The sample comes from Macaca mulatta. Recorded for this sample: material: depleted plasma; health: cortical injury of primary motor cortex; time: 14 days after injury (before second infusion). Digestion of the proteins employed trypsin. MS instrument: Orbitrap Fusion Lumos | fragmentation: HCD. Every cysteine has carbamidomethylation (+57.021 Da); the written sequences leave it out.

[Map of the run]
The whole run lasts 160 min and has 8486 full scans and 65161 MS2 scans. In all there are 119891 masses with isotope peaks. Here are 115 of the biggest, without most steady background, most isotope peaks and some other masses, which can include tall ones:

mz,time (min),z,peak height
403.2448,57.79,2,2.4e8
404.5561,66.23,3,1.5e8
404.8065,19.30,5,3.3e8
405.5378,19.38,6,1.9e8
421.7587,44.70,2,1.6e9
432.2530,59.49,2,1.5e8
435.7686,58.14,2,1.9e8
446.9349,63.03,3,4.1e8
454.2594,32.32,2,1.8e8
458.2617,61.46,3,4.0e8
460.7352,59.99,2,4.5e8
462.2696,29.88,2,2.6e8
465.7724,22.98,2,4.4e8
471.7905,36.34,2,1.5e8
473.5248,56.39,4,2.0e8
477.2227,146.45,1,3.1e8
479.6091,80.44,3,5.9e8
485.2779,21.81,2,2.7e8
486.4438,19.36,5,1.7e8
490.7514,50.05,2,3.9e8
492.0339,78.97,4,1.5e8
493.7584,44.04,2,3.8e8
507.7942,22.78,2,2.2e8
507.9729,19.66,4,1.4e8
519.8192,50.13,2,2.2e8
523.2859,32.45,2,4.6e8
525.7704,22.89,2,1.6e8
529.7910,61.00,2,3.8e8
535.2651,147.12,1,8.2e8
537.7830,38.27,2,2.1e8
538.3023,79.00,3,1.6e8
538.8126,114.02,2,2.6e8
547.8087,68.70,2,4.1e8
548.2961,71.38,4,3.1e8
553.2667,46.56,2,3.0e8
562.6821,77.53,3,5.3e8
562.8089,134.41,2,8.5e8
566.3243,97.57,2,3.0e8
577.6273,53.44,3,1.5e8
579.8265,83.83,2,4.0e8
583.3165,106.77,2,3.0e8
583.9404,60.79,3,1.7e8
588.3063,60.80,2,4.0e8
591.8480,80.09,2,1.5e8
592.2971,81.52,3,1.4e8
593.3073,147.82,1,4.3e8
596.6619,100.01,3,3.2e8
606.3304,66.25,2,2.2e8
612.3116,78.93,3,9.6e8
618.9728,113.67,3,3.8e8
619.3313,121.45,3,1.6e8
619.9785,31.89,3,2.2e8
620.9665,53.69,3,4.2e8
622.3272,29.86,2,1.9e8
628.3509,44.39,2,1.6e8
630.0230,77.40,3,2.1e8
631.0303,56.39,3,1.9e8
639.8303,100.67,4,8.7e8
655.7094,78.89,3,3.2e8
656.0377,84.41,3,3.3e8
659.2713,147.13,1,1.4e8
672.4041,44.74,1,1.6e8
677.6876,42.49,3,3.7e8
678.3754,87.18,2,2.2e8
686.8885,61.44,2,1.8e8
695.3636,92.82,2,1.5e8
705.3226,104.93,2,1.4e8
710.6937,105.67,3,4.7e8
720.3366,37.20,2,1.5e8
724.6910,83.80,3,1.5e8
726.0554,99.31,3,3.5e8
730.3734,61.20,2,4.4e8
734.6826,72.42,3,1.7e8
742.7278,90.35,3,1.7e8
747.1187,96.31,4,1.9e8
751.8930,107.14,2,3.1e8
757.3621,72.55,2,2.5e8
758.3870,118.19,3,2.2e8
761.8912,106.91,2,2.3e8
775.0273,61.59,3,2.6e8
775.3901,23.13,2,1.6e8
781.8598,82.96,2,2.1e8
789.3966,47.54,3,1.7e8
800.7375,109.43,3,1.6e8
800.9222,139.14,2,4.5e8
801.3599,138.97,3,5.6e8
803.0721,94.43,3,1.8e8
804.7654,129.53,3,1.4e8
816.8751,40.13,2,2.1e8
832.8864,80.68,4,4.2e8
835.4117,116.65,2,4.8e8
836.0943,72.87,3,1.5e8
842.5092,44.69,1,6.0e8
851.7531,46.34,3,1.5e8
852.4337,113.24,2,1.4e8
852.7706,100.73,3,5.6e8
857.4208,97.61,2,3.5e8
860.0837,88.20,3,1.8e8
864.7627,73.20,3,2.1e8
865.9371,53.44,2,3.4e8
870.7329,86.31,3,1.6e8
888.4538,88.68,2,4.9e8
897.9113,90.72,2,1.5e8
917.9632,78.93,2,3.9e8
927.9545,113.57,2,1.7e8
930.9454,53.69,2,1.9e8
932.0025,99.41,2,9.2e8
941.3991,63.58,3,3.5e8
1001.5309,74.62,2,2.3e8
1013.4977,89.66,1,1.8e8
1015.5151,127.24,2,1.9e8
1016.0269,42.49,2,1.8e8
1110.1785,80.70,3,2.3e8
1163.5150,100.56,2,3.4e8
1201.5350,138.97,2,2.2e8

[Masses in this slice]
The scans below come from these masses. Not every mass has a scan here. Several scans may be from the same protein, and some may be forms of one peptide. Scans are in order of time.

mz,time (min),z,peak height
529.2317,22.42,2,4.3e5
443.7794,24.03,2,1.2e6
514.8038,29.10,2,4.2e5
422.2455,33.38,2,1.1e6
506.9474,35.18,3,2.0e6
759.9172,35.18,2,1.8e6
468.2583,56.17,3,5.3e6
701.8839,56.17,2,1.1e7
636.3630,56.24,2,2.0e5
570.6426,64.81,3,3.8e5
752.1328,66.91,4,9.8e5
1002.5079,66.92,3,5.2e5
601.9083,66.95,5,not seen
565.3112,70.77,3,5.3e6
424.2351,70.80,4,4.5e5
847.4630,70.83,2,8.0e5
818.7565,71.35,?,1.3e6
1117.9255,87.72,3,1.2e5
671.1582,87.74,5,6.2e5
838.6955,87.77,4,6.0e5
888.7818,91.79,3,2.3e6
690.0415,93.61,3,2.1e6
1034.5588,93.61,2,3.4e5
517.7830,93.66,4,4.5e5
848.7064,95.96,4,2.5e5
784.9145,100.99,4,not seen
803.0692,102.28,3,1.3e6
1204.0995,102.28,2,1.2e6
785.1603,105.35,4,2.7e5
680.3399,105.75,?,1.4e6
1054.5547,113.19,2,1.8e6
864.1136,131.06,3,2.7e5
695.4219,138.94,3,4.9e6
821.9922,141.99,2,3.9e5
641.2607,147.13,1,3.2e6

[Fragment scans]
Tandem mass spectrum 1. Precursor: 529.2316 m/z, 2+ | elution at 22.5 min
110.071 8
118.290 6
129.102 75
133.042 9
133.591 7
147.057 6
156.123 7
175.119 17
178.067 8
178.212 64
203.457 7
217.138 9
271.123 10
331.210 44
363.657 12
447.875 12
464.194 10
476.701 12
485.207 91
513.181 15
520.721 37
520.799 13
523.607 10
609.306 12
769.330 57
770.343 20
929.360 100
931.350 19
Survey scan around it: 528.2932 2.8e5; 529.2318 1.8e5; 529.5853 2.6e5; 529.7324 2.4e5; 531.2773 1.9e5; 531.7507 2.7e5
Sequence: KCCYDGVR
Reliability: near certain, 99%
Protein: Complement C5 (C5, F7GHV1)
Peak identities:
mz,ion
133.042,imm C(cam)
175.119,y1+
271.123,b2-H2O+
331.210,y3+
520.721,p-NH3++
609.306,y5+
769.330,y6+
929.360,y7+

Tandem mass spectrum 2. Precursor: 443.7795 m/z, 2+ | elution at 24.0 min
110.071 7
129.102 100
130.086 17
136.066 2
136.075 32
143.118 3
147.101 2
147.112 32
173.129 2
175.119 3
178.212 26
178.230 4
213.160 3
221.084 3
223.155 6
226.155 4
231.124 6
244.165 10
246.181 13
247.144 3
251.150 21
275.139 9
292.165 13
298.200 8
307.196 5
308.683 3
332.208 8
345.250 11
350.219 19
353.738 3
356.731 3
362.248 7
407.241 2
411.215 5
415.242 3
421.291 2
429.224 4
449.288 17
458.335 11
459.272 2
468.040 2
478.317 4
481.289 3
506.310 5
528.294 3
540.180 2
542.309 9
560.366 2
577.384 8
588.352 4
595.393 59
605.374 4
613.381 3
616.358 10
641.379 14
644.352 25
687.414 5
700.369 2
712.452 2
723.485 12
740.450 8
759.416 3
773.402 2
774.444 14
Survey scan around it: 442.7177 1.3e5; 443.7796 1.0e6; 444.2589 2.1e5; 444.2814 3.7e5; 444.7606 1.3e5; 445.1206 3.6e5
Sequence: YKHLVVK
Reliability: near certain, 99%
Protein: Complement C5 (C5, F7GHV1)
Peak identities:
mz,ion
110.071,imm H
129.102,y1-H2O+
130.086,y1-NH3+
136.075,imm Y
147.112,y1+
213.160,int. LV
223.155,int. HL-CO
246.181,y2+
251.150,int. HL
275.139,b2-NH3+
292.165,b2+
298.200,y5++
345.250,y3+
350.219,int. HLV
353.738,y6-NH3++
362.248,y6++
411.215,b3-H2O+
429.224,b3+
449.288,int. HLVV
458.335,y4+
478.317,int. KHLV
542.309,b4+
595.393,y5+
613.381,a5+
641.379,b5+
712.452,a6+
723.485,y6+
740.450,b6+

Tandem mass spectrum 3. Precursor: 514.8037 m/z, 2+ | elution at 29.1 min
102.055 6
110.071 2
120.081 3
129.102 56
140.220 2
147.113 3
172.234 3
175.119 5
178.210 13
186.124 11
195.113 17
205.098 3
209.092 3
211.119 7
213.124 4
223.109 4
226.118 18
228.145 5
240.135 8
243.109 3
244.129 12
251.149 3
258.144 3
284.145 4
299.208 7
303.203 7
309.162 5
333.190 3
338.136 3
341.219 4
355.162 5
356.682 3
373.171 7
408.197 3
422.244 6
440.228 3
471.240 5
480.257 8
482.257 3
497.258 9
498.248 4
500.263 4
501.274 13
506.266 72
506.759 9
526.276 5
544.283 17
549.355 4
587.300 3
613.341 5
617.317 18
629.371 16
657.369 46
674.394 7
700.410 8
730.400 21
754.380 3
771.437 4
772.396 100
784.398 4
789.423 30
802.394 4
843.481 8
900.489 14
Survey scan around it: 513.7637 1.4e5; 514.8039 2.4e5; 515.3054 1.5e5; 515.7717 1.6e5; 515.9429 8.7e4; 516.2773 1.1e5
Sequence: GKIIHFGTR
Reliability: very likely, 90%
Protein: Complement C5 (C5, F7GHV1)
Peak identities:
mz,ion
110.071,imm H
120.081,imm F
175.119,y1+
186.124,b2+
299.208,b3+
309.162,y5++
333.190,y3+
422.244,y7++
480.257,y4+
549.355,b5+
617.317,y5+
730.400,y6+
843.481,y7+

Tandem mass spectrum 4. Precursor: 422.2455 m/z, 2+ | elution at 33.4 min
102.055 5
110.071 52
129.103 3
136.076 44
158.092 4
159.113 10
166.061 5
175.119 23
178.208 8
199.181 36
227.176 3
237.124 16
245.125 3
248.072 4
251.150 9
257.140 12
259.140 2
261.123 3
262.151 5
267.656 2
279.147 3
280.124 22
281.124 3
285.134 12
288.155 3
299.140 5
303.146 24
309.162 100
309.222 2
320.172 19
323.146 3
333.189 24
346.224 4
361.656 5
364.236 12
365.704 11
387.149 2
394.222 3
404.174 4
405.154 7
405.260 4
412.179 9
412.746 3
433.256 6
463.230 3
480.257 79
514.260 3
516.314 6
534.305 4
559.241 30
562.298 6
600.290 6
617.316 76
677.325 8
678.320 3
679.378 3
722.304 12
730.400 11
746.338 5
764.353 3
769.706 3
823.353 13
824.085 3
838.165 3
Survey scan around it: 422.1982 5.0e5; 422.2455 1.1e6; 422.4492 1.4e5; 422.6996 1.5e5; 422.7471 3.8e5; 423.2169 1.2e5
Relative to scan 3, the neutral mass is about 185.12 Da lighter. The peaks in common include scan 3's y1+, y3+, y4+, y5+, y5++ and y6+. Moved by the same mass: that scan's b5+ to 364.236 (b3+ here).
Sequence: IIHFGTR
Reliability: likely, 80%
Other candidates: another sequence or form - long shot, 20%
Protein: Complement C5 (C5, F7GHV1), if the peptide is right
Peak identities:
mz,ion
110.071,imm H
158.092,y1-NH3+
175.119,y1+
199.181,a2+
227.176,b2+
251.150,int. IH
257.140,int. HF-CO
259.140,y2-NH3+
285.134,int. HF
309.162,y5++
333.189,y3+
346.224,b3-H2O+
364.236,b3+
365.704,y6++
463.230,y4-NH3+
480.257,y4+
600.290,y5-NH3+
617.316,y5+
730.400,y6+
Further peaks fit a co-eluting peptide: YRLEDSVTYHCSR (4+, m/z 422.20): y2+ 262.151, b2+ 320.172, b3+ 433.256, y4+ 559.241, b4+ 562.298, b5+ 677.325, y5+ 722.304, b6+ 764.353, y6+ 823.353

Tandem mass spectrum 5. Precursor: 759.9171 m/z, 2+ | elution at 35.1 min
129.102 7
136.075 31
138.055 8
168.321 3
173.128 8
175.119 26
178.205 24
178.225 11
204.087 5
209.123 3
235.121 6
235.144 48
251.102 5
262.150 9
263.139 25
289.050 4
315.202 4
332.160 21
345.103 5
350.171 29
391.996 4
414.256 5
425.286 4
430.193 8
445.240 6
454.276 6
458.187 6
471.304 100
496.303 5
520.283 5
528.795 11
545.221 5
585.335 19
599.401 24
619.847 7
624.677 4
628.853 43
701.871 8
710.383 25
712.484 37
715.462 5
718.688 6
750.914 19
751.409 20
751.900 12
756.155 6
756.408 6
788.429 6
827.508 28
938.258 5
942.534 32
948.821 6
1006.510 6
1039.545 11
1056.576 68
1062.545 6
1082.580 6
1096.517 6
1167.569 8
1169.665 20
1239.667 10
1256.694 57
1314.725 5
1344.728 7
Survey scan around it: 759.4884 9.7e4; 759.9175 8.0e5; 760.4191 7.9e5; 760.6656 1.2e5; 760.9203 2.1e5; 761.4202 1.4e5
Sequence: VYSLNDDLKPAKR
Reliability: near certain, 99%
Protein: Complement C5 (C5, F7GHV1)
Peak identities:
mz,ion
136.075,imm Y
175.119,y1+
235.144,a2+
251.102,int. YS
263.139,b2+
332.160,b3-H2O+
345.103,int. NDD
350.171,b3+
414.256,y7++
425.286,int. KPAK
430.193,int. SLND
445.240,b4-H2O+
454.276,y4-NH3+
458.187,int. LNDD
471.304,y4+
520.283,y9-NH3++
528.795,y9++
585.335,y10++
599.401,y5+
619.847,y11-H2O++
628.853,y11++
701.871,y12-NH3++
710.383,y12++
712.484,y6+
750.914,p-H2O++
751.409,p-NH3++
827.508,y7+
942.534,y8+
1039.545,y9-NH3+
1056.576,y9+
1169.665,y10+
1239.667,y11-NH3+
1256.694,y11+
1344.728,b12+

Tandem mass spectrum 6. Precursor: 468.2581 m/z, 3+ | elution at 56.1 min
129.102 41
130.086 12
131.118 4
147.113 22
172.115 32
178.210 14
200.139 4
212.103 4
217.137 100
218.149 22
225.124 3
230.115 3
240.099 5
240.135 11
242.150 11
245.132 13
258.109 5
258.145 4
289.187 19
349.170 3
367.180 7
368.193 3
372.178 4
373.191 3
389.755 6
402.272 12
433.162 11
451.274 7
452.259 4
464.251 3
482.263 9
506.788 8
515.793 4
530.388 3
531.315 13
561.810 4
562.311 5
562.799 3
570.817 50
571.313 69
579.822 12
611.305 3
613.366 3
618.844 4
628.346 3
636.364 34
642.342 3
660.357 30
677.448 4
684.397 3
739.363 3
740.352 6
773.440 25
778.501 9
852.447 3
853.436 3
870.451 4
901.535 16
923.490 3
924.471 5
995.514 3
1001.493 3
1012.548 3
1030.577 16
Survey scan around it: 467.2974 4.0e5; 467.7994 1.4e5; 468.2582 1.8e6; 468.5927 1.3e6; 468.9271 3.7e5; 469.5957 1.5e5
Sequence: MLQEKIEEIAAK
Reliability: near certain, 99%
Protein: Complement C5 (C5, F7GHV1)
Peak identities:
mz,ion
129.102,y1-H2O+
130.086,y1-NH3+
147.113,y1+
200.139,y2-H2O+
217.137,a2+
218.149,y2+
230.115,int. QE-CO
240.099,int. QE-H2O
240.135,int. EK-H2O
242.150,int. LQ
245.132,b2+
258.109,int. QE
258.145,int. EK
289.187,y3+
372.178,int. IEE
373.191,b3+
402.272,y4+
451.274,y8++
506.788,y9-H2O++
515.793,y9++
531.315,y5+
570.817,y10-H2O++
571.313,y10-NH3++
579.822,y10++
636.364,y11++
642.342,y6-H2O+
660.357,y6+
773.440,y7+
901.535,y8+
1001.493,b8+
1030.577,y9+

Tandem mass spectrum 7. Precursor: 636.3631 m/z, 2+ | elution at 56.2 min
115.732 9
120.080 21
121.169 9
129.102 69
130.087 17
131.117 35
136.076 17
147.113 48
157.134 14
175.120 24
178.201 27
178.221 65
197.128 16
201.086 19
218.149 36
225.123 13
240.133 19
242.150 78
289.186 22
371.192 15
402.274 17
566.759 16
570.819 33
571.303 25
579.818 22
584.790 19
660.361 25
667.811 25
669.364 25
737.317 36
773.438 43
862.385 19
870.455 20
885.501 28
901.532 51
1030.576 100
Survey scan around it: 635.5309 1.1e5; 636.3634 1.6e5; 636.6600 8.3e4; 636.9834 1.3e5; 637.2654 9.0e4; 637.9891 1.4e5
Relative to scan 6, this peptide measures about 131.04 Da lighter. Shared peaks include that scan's y2+, y3+, y4+, y6+, y7+, y8+, y9+ and y10++. Shifted by that mass: that scan's b3+ to 242.150 (b2+ here), b8+ to 870.455 (b7+ here).
Sequence: LQEKIEEIAAK
Reliability: near certain, 99%
Protein: Complement C5 (C5, F7GHV1)
Peak identities:
mz,ion
129.102,y1-H2O+
130.087,y1-NH3+
147.113,y1+
218.149,y2+
225.123,b2-NH3+
242.150,b2+
289.186,y3+
371.192,b3+
402.274,y4+
570.819,y10-H2O++
571.303,y10-NH3++
579.818,y10++
660.361,y6+
773.438,y7+
870.455,b7+
901.532,y8+
1030.576,y9+

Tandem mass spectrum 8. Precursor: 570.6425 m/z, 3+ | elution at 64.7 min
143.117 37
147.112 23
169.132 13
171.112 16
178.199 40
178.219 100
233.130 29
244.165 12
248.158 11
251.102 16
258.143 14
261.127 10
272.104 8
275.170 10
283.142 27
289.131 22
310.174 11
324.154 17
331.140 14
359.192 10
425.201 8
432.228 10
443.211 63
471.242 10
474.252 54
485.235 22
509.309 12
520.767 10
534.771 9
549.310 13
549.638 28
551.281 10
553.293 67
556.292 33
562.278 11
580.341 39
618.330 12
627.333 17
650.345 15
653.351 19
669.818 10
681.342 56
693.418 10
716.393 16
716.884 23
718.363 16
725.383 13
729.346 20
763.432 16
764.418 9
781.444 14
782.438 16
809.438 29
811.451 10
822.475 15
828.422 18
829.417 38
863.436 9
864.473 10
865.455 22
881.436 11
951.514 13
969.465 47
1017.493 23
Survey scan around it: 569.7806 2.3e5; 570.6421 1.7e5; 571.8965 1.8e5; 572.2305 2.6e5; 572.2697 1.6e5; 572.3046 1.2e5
Sequence: M(ox)LQEKIEEIAAKYK
Reliability: near certain, 99%
Protein: Complement C5 (C5, F7GHV1)
Peak identities:
mz,ion
147.112,y1+
233.130,a2+
261.127,b2+
310.174,y2+
509.309,y4+
549.310,p-CH4SO+++
580.341,y5+
693.418,y6+
716.393,y12-H2O++
716.884,y12-NH3++
822.475,y7+
951.514,y8+
1017.493,b8+

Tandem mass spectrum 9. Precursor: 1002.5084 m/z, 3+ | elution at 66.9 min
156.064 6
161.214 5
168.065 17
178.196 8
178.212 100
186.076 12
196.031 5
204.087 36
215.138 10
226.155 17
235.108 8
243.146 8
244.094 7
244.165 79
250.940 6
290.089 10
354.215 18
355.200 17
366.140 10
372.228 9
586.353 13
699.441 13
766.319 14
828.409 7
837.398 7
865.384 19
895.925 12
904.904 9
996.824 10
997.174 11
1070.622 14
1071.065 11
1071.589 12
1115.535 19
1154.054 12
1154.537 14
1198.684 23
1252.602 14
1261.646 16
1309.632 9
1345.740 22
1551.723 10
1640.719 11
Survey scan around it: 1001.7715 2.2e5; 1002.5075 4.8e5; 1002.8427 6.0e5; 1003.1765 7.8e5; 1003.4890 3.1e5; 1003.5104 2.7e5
Sequence: FSYSSGHVHLSSENKFQNSAVLTIQPK
Reliability: very likely, 90%
Protein: Complement C5 (C5, F7GHV1)
Peak identities:
mz,ion
215.138,int. LT
226.155,y2-H2O+
235.108,b2+
243.146,int. NK
244.094,int. EN
244.165,y2+
354.215,y3-H2O+
355.200,y3-NH3+
372.228,y3+
586.353,y5+
699.441,y6+
766.319,b7+
865.384,b8+
895.925,b16-NH3++
996.824,p-NH3+++
1070.622,y10+
1071.065,y19++
1115.535,b10+
1154.054,b21++
1198.684,y11+
1252.602,b23-NH3++
1345.740,y12+

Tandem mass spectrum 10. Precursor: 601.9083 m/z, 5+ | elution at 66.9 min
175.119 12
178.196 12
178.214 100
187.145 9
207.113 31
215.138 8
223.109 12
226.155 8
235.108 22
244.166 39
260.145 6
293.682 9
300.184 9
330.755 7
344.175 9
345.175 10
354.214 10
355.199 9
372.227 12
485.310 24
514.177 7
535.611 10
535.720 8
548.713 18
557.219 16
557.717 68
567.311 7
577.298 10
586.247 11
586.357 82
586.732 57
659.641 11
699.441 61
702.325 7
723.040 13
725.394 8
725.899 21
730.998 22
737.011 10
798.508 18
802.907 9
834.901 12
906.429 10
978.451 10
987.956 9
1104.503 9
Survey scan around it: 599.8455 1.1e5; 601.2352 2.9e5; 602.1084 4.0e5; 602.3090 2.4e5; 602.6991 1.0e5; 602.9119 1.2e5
Same neutral mass as scan 9, in a different charge state and at about the same time. Recurring here: scan 9's b2+, y2+, y3+, y5+ and y6+.
Sequence: FSYSSGHVHLSSENKFQNSAVLTIQPK
Reliability: very likely, 90%
Protein: Complement C5 (C5, F7GHV1)
Peak identities:
mz,ion
207.113,a2+
226.155,y2-H2O+
235.108,b2+
244.166,y2+
293.682,y5++
354.214,y3-H2O+
355.199,y3-NH3+
372.227,y3+
485.310,y4+
586.357,y5+
699.441,y6+
798.508,y7+
1104.503,b20++

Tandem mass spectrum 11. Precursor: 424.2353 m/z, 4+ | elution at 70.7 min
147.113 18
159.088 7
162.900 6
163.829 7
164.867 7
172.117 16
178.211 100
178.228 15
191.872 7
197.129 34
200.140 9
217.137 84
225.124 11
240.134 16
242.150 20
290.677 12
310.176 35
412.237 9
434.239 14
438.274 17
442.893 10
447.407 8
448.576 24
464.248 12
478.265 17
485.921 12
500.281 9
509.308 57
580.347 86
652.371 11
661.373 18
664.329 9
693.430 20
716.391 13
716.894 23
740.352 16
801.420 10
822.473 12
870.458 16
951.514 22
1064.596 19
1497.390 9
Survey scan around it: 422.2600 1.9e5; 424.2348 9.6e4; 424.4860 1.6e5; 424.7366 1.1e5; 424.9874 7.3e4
Compared with scan 8, the neutral mass is about 15.99 Da lighter. Recurring here: scan 8's y1+, y2+, y4+, y5+, y6+, y7+ and y8+.
Sequence: MLQEKIEEIAAKYK
Reliability: near certain, 99%
Protein: Complement C5 (C5, F7GHV1)
Peak identities:
mz,ion
147.113,y1+
200.140,int. AK
217.137,a2+
242.150,int. LQ
290.677,y5++
310.176,y2+
434.239,int. AAKY
438.274,y3+
509.308,y4+
580.347,y5+
652.371,y11-H2O++
661.373,y11++
693.430,y6+
716.391,y12-H2O++
716.894,y12-NH3++
822.473,y7+
951.514,y8+
1064.596,y9+

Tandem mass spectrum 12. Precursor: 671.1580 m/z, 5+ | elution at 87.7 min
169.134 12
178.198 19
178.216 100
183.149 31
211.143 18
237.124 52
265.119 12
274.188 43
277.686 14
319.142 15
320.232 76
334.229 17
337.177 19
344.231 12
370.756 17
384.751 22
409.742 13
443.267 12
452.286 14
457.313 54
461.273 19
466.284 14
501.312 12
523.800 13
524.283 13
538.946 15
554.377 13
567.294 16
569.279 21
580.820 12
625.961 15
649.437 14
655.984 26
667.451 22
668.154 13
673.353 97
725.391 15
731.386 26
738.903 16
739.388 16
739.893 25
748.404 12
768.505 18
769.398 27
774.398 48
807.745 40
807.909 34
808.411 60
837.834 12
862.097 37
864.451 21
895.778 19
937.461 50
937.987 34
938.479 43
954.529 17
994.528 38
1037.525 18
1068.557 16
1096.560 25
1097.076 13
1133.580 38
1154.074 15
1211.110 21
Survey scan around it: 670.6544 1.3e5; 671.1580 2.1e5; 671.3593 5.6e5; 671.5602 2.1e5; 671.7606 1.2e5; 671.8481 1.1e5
Sequence: SKKIPITYDNGFLFIHTDKPVYTPDQSVK
Reliability: near certain, 99%
Protein: Complement C5 (C5, F7GHV1)
Peak identities:
mz,ion
183.149,int. IP-CO
211.143,int. IP
237.124,int. TY-CO
265.119,int. TY
277.686,b5++
319.142,int. NGF
334.229,b6++
337.177,y6++
344.231,b3+
384.751,b7++
443.267,y4-H2O+
457.313,b4+
461.273,y4+
466.284,b8++
523.800,b9++
538.946,y14+++
567.294,y10++
580.820,b10++
649.437,b6-H2O+
667.451,b6+
673.353,y6+
731.386,y19+++
739.388,y13++
739.893,y13++ isotope
768.505,b7+
769.398,y20+++
774.398,y7+
807.745,y21+++
807.909,y14++
808.411,y14++ isotope
862.097,y22+++
864.451,y15++
895.778,y23+++
937.461,y8+
937.987,y16++
994.528,y17++
1037.525,b18-NH3++
1096.560,y19++
1133.580,y10+
1211.110,y21++

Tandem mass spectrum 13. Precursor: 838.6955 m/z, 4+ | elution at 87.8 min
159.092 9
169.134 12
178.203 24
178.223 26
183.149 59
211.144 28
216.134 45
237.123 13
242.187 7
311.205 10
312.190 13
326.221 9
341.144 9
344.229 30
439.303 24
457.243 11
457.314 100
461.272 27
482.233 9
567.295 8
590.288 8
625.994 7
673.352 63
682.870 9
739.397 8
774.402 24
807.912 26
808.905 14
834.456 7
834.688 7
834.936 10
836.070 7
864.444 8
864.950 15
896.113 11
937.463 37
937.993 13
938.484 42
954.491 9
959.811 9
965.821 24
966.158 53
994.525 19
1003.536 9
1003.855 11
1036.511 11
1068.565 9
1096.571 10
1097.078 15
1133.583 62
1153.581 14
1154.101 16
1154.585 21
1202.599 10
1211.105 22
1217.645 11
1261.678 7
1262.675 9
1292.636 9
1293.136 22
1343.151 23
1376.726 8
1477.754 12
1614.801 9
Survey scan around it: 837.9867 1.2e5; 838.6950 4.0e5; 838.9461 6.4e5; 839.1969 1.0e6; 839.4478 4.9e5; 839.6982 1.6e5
The same neutral mass as scan 12, at another charge and at about the same time. Shared peaks include scan 12's y10+, y10++, y14++, y15++, y16++, y17++, y19++ and y21++.
Sequence: SKKIPITYDNGFLFIHTDKPVYTPDQSVK
Reliability: near certain, 99%
Protein: Complement C5 (C5, F7GHV1)
Peak identities:
mz,ion
183.149,int. IP-CO
211.144,int. IP
216.134,b2+
242.187,int. KI
312.190,int. PIT
326.221,b3-H2O+
341.144,int. PDQ
344.229,b3+
439.303,b4-H2O+
457.314,b4+
461.272,y4+
482.233,int. HTDK
567.295,y10++
673.352,y6+
682.870,b12++
739.397,b13++
774.402,y7+
807.912,y14++
864.444,y15++
864.950,y15++ isotope
937.463,y8+
937.993,y16++
965.821,y25+++
966.158,y25+++ isotope
994.525,y17++
1096.571,y19++
1097.078,y19++ isotope
1133.583,y10+
1153.581,y20++
1202.599,y21-NH3++
1211.105,y21++
1217.645,b11+
1261.678,y11+
1262.675,y11+ isotope
1292.636,y22++
1293.136,y22++ isotope
1343.151,y23++
1376.726,y12+
1477.754,y13+
1614.801,y14+

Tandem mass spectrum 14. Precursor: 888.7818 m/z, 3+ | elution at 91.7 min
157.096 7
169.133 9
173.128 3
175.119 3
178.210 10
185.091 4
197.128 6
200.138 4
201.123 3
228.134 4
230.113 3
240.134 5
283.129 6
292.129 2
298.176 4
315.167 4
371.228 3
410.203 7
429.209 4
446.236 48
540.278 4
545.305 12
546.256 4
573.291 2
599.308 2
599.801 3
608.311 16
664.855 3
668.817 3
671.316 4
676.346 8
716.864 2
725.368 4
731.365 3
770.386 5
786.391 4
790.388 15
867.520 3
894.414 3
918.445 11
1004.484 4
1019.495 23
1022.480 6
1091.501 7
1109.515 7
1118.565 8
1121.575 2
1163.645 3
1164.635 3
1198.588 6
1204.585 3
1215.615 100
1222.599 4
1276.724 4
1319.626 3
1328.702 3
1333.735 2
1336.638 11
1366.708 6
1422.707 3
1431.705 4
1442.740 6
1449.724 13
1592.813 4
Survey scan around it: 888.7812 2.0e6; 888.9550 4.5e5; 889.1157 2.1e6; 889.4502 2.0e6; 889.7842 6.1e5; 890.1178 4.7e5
Sequence: EKLSDASYQSINIPVTQNMVPSSR
Reliability: near certain, 99%
Protein: Complement C5 (C5, F7GHV1)
Peak identities:
mz,ion
169.133,int. PV-CO
173.128,int. LS-CO
175.119,y1+
197.128,int. PV
200.138,int. IN-CO
201.123,int. LS
228.134,int. IN
230.113,int. TQ
240.134,b2-H2O+
292.129,int. YQ
298.176,int. PVT
315.167,int. SIN
371.228,b3+
429.209,y4-NH3+
446.236,y4+
540.278,int. PVTQN
545.305,y5+
546.256,b10-H2O++
573.291,b5+
599.308,y11-H2O++
599.801,y11-NH3++
608.311,y11++
664.855,y12++
668.817,b12++
671.316,int. PVTQNM
676.346,y6+
725.368,b13++
731.365,b7+
790.388,y7+
894.414,b8+
918.445,y8+
1019.495,y9+
1022.480,b9+
1091.501,b10-H2O+
1109.515,b10+
1118.565,y10+
1198.588,y11-NH3+
1204.585,b11-H2O+
1215.615,y11+
1222.599,b11+
1319.626,b12-NH3+
1328.702,y12+
1336.638,b12+
1431.705,b13-H2O+
1442.740,y13+
1449.724,b13+
Further peaks fit a co-eluting peptide: SPPQPQKVTSLLGCTY (2+, m/z 888.45): b2+ 185.091, y2+ 283.129, b4+ 410.203, b11+ 1163.645, b12+ 1276.724, y12+ 1366.708

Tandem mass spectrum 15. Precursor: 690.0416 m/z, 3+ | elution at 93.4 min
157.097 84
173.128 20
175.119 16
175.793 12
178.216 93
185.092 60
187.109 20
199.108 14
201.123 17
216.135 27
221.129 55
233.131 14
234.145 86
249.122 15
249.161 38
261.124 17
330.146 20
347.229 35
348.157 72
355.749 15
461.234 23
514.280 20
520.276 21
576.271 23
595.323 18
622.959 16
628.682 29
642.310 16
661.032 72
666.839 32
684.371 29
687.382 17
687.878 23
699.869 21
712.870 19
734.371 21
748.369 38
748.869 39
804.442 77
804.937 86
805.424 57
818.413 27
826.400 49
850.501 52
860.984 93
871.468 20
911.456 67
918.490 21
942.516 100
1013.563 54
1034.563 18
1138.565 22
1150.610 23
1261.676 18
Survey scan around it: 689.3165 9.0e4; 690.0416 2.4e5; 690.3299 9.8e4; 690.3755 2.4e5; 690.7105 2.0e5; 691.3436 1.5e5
Sequence: SPYIDKITHYNYLILSK
Reliability: near certain, 99%
Protein: Complement C5 (C5, F7GHV1)
Peak identities:
mz,ion
157.097,a2+
173.128,int. LS-CO
185.092,b2+
201.123,int. LS
216.135,y2-H2O+
234.145,y2+
261.124,int. PY
330.146,b3-H2O+
347.229,y3+
348.157,b3+
461.234,b4+
520.276,int. YIDK
576.271,b5+
628.682,y15+++
661.032,y16+++
666.839,b11++
684.371,p-NH3+++
748.369,b12++
748.869,b12++ isotope
804.442,y13++
804.937,y13++ isotope
850.501,y7+
860.984,y14++
918.490,b8+
942.516,y15++
1013.563,y8+
1034.563,p++
1150.610,y9+

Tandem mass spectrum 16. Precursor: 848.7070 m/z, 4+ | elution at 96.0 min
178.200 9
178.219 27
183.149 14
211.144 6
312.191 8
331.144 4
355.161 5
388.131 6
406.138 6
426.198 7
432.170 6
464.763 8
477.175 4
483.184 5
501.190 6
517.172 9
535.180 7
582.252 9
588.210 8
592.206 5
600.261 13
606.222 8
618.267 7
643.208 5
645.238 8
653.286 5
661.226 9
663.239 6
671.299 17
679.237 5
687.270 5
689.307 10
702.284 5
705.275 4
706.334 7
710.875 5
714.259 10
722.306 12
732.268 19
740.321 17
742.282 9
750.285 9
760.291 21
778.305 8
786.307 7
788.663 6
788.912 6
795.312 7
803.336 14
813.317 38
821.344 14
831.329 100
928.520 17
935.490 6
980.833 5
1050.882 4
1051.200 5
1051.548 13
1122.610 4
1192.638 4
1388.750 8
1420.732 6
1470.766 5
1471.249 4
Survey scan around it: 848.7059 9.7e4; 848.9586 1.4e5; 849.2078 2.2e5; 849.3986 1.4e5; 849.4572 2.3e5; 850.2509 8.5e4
Sequence: KIPITYDNGFLFIHTDKPVYTPDQSVKVR
Reliability: toss-up, 60%
Other candidates: another sequence or form - toss-up, 40%
Protein: Complement C5 (C5, F7GHV1), if the peptide is right
Peak identities:
mz,ion
464.763,y8++
928.520,y8+
935.490,y16++
980.833,y25+++
1050.882,y27+++
1192.638,y10+
1388.750,y12+

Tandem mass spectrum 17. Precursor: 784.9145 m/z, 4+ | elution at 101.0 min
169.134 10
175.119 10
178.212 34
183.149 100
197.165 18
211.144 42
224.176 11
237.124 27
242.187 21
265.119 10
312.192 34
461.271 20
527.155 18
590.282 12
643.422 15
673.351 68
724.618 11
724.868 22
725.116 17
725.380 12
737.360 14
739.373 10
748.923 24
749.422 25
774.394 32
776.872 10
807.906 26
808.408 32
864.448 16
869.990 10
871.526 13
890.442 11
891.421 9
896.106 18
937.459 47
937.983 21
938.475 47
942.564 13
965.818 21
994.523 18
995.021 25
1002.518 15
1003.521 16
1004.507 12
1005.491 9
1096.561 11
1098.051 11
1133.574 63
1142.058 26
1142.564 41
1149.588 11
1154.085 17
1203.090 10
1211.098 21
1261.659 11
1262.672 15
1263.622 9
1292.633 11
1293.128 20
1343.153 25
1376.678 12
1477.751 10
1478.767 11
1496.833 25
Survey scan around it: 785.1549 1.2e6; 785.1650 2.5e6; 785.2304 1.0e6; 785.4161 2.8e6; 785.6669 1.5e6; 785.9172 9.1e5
Against scan 13, this peptide measures about 215.12 Da lighter. The peaks in common include scan 13's y15++, y16++, y17++, y19++, y21++, y22++, y23++ and y25+++. Moved by the same mass: that scan's b4+ to 242.187 (b2+ here), b11+ to 1002.518 (b9+ here).
Sequence: KIPITYDNGFLFIHTDKPVYTPDQSVK
Reliability: near certain, 99%
Protein: Complement C5 (C5, F7GHV1)
Peak identities:
mz,ion
183.149,int. IP-CO
211.144,int. IP
224.176,b2-H2O+
237.124,int. TY-CO
242.187,b2+
265.119,int. TY
312.192,int. PIT
461.271,y4+
590.282,int. PITYD
673.351,y6+
724.618,y25++++
724.868,y25++++ isotope
725.116,y25++++ 2nd isotope
739.373,y13++
774.394,y7+
807.906,y14++
808.408,y14++ isotope
864.448,y15++
937.459,y8+
937.983,y16++
938.475,b16++
965.818,y25+++
994.523,y17++
995.021,y17++ isotope
1002.518,b9+
1003.521,y26+++
1096.561,y19++
1133.574,y10+
1149.588,b10+
1211.098,y21++
1261.659,y11+
1262.672,b11+
1292.633,y22++
1293.128,y22++ isotope
1343.153,y23++
1477.751,y13+

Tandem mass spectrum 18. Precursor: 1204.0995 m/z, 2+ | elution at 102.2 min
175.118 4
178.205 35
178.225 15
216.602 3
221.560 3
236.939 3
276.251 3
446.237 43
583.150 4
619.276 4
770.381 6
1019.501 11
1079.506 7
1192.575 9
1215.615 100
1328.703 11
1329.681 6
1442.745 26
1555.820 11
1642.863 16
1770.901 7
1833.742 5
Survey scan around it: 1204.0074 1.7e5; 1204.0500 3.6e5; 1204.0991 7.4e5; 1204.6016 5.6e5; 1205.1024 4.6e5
Compared with scan 14, this peptide measures about 257.14 Da lighter. The peaks in common include scan 14's y1+, y4+, y9+, y11+, y12+ and y13+. Shifted by that mass: that scan's b12+ to 1079.506 (b10+ here), b13+ to 1192.575 (b11+ here).
Sequence: LSDASYQSINIPVTQNMVPSSR
Reliability: very likely, 90%
Protein: Complement C5 (C5, F7GHV1)
Peak identities:
mz,ion
175.118,y1+
446.237,y4+
619.276,b6-H2O+
1019.501,y9+
1079.506,b10+
1192.575,b11+
1215.615,y11+
1328.703,y12+
1442.745,y13+
1555.820,y14+
1642.863,y15+
1770.901,y16+

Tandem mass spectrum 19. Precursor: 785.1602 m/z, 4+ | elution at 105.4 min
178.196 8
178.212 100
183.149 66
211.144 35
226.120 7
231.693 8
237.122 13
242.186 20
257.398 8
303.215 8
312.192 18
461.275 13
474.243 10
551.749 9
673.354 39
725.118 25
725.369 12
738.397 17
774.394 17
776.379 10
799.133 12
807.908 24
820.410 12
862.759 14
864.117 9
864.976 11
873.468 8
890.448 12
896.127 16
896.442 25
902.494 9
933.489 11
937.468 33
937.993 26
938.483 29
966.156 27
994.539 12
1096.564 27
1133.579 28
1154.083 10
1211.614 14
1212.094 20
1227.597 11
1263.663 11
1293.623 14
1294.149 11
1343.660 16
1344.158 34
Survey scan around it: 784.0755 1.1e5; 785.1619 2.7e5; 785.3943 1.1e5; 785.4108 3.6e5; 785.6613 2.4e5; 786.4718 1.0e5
Relative to scan 17, this peptide measures about 0.98 Da heavier. Shared peaks include that scan's y6+, y7+, y8+, y10+, y14++, y16++, y17++ and y19++. Shifted by that mass, divided by the ion's charge: that scan's b11+ to 1263.663, y21++ to 1211.614, y23++ to 1343.660, y25+++ to 966.156.
Sequence: KIPITYDN(deam)GFLFIHTDKPVYTPDQSVK
Reliability: very likely, 95%
Protein: Complement C5 (C5, F7GHV1)
Peak identities:
mz,ion
242.186,b2+
312.192,int. PIT
461.275,y4+
673.354,y6+
774.394,y7+
807.908,y14++
937.468,y8+
937.993,y16++
966.156,y25+++
994.539,y17++
1096.564,y19++
1133.579,y10+
1154.083,y20++
1211.614,y21++
1263.663,b11+
1343.660,y23++
1344.158,y23++ isotope

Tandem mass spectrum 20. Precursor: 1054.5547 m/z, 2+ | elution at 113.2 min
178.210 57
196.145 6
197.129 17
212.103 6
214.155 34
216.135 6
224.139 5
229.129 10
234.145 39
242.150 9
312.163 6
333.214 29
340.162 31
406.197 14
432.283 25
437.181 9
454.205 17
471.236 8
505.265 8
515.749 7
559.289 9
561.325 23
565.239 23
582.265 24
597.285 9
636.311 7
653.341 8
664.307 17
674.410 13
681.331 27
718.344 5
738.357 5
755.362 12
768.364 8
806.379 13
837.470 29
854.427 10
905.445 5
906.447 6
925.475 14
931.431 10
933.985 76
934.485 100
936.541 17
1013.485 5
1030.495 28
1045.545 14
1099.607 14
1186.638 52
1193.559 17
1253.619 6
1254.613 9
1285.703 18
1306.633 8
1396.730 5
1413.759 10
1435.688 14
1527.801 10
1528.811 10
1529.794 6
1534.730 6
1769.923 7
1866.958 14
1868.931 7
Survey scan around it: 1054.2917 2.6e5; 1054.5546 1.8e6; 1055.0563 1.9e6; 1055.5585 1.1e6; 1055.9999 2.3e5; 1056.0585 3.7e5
Sequence: QLPGGQNQVSYVYLEVVSK
Reliability: near certain, 99%
Protein: Complement C5 (C5, F7GHV1)
Peak identities:
mz,ion
212.103,int. PGG
214.155,a2+
216.135,y2-H2O+
224.139,b2-H2O+
234.145,y2+
242.150,b2+
333.214,y3+
340.162,int. PGGQ
406.197,int. YLE
432.283,y4+
454.205,int. PGGQN
505.265,int. VYLE
561.325,y5+
582.265,int. PGGQNQ
674.410,y6+
806.379,b8-NH3+
837.470,y7+
905.445,b9-NH3+
906.447,b9-NH3+ isotope
925.475,y17-NH3++
933.985,y17++
934.485,y17++ isotope
936.541,y8+
1045.545,p-H2O++
1099.607,y9+
1186.638,y10+
1253.619,b12-H2O+
1254.613,b12-NH3+
1285.703,y11+
1396.730,y12-NH3+
1413.759,y12+
1527.801,y13+
1528.811,y13+ isotope
1769.923,y16+
1866.958,y17+

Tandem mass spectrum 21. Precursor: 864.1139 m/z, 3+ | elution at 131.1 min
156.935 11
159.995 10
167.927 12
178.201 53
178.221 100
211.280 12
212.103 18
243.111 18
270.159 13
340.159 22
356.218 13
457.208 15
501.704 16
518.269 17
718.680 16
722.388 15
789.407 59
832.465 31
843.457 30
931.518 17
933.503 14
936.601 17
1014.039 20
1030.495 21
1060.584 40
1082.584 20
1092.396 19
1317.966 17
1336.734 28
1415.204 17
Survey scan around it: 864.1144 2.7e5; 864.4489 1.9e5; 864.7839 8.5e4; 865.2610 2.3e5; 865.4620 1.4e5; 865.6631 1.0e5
Sequence: (pyro)-QLPGGQNQVSYVYLEVVSKHFSK
Reliability: very likely, 90%
Protein: Complement C5 (C5, F7GHV1)
Peak identities:
mz,ion
212.103,int. PGG
243.111,int. GGQ
518.269,y4+
832.465,y7+
843.457,y14++
931.518,y8+
1014.039,y17++
1060.584,y9+
1336.734,y11+

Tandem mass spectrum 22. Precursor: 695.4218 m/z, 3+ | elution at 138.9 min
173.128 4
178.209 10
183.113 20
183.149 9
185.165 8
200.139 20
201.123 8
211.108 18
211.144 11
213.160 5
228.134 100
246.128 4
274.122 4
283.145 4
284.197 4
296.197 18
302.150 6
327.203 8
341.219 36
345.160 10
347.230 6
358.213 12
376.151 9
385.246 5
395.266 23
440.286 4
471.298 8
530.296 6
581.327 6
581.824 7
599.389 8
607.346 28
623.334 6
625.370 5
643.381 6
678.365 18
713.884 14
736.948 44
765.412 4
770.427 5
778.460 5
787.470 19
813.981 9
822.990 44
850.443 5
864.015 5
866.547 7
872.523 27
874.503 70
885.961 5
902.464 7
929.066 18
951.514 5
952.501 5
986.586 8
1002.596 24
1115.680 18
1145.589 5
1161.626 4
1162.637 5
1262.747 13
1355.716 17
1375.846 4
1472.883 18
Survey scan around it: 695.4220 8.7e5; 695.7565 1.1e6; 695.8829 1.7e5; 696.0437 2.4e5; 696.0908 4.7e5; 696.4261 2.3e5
Sequence: LNLVATPLFLKPGIPYSIK
Reliability: near certain, 99%
Protein: Complement C5 (C5, F7GHV1)
Peak identities:
mz,ion
173.128,int. SI-CO
183.113,int. SI-H2O
183.149,int. PL-CO
185.165,int. LV-CO
200.139,a2+
201.123,int. SI
211.108,b2-NH3+
211.144,int. PL
213.160,int. LV
228.134,b2+
284.197,int. LVA
327.203,int. NLV
341.219,b3+
347.230,y3+
358.213,int. PLF
385.246,int. LVAT
440.286,b4+
471.298,int. PLFL
599.389,int. PLFLK
607.346,y5+
736.948,y13++
778.460,y14-H2O++
787.470,y14++
813.981,y15-H2O++
822.990,y15++
864.015,y16-NH3++
872.523,y16++
874.503,y8+
929.066,y17++
1002.596,y9+
1115.680,y10+
1262.747,y11+
1375.846,y12+
1472.883,y13+

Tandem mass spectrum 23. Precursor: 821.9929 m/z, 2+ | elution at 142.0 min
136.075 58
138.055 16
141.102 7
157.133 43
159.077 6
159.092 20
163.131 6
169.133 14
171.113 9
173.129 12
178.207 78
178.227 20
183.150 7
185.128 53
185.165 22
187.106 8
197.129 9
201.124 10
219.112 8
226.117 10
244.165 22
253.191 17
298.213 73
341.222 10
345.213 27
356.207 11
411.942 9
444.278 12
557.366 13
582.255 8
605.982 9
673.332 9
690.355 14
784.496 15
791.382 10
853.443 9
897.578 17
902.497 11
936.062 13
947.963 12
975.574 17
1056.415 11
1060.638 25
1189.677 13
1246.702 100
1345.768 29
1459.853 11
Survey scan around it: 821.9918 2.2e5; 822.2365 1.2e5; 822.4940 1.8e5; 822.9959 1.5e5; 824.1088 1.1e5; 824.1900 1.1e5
Sequence: ALLVGEYLNIIVTPK
Reliability: near certain, 99%
Protein: Complement C5 (C5, F7GHV1)
Peak identities:
mz,ion
136.075,imm Y
157.133,a2+
173.129,int. VT-CO
185.128,b2+
201.124,int. VT
244.165,y2+
298.213,b3+
345.213,y3+
444.278,y4+
557.366,y5+
784.496,y7+
897.578,y8+
1060.638,y9+
1189.677,y10+
1246.702,y11+
1345.768,y12+

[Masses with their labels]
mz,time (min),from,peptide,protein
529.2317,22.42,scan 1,KCCYDGVR,Complement C5 (F7GHV1)
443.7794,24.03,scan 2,YKHLVVK,Complement C5 (F7GHV1)
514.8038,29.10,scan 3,GKIIHFGTR,Complement C5 (F7GHV1)
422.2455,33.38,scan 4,IIHFGTR (uncertain),"Complement C5 (F7GHV1), if the peptide is right"
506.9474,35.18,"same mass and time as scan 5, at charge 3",VYSLNDDLKPAKR,Complement C5 (F7GHV1)
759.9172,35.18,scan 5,VYSLNDDLKPAKR,Complement C5 (F7GHV1)
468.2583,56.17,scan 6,MLQEKIEEIAAK,Complement C5 (F7GHV1)
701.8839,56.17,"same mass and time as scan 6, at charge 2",MLQEKIEEIAAK,Complement C5 (F7GHV1)
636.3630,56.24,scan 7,LQEKIEEIAAK,Complement C5 (F7GHV1)
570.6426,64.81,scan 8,M(ox)LQEKIEEIAAKYK,Complement C5 (F7GHV1)
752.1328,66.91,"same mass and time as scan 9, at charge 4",FSYSSGHVHLSSENKFQNSAVLTIQPK,Complement C5 (F7GHV1)
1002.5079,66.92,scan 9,FSYSSGHVHLSSENKFQNSAVLTIQPK,Complement C5 (F7GHV1)
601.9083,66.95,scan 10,FSYSSGHVHLSSENKFQNSAVLTIQPK,Complement C5 (F7GHV1)
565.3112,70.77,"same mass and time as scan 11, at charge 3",MLQEKIEEIAAKYK,Complement C5 (F7GHV1)
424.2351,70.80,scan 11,MLQEKIEEIAAKYK,Complement C5 (F7GHV1)
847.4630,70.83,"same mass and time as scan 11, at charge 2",MLQEKIEEIAAKYK,Complement C5 (F7GHV1)
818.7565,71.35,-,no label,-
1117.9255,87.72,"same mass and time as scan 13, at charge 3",SKKIPITYDNGFLFIHTDKPVYTPDQSVK,Complement C5 (F7GHV1)
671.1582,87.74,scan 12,SKKIPITYDNGFLFIHTDKPVYTPDQSVK,Complement C5 (F7GHV1)
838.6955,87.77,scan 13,SKKIPITYDNGFLFIHTDKPVYTPDQSVK,Complement C5 (F7GHV1)
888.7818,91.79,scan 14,EKLSDASYQSINIPVTQNMVPSSR,Complement C5 (F7GHV1)
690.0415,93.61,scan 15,SPYIDKITHYNYLILSK,Complement C5 (F7GHV1)
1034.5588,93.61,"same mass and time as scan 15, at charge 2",SPYIDKITHYNYLILSK,Complement C5 (F7GHV1)
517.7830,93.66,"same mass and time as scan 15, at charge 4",SPYIDKITHYNYLILSK,Complement C5 (F7GHV1)
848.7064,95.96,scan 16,KIPITYDNGFLFIHTDKPVYTPDQSVKVR (uncertain),"Complement C5 (F7GHV1), if the peptide is right"
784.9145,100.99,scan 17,KIPITYDNGFLFIHTDKPVYTPDQSVK,Complement C5 (F7GHV1)
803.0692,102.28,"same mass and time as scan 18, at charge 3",LSDASYQSINIPVTQNMVPSSR,Complement C5 (F7GHV1)
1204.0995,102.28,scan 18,LSDASYQSINIPVTQNMVPSSR,Complement C5 (F7GHV1)
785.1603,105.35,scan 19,KIPITYDN(deam)GFLFIHTDKPVYTPDQSVK,Complement C5 (F7GHV1)
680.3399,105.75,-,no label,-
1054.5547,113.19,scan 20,QLPGGQNQVSYVYLEVVSK,Complement C5 (F7GHV1)
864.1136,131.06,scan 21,(pyro)-QLPGGQNQVSYVYLEVVSKHFSK,Complement C5 (F7GHV1)
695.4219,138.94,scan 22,LNLVATPLFLKPGIPYSIK,Complement C5 (F7GHV1)
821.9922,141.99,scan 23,ALLVGEYLNIIVTPK,Complement C5 (F7GHV1)
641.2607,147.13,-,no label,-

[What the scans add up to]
- Scans 1, 2, 3, 5, 6, 7, 8, 9, 10, 11, 12, 13, 14, 15, 17, 18, 19, 20, 21, 22 and 23: 17 peptides of Complement C5 (C5, F7GHV1). These scans cover residues 64-142, 145-157, 354-372, 475-539 and 678-704 of its 1676 residues. Scans 4 and 16 may belong here too.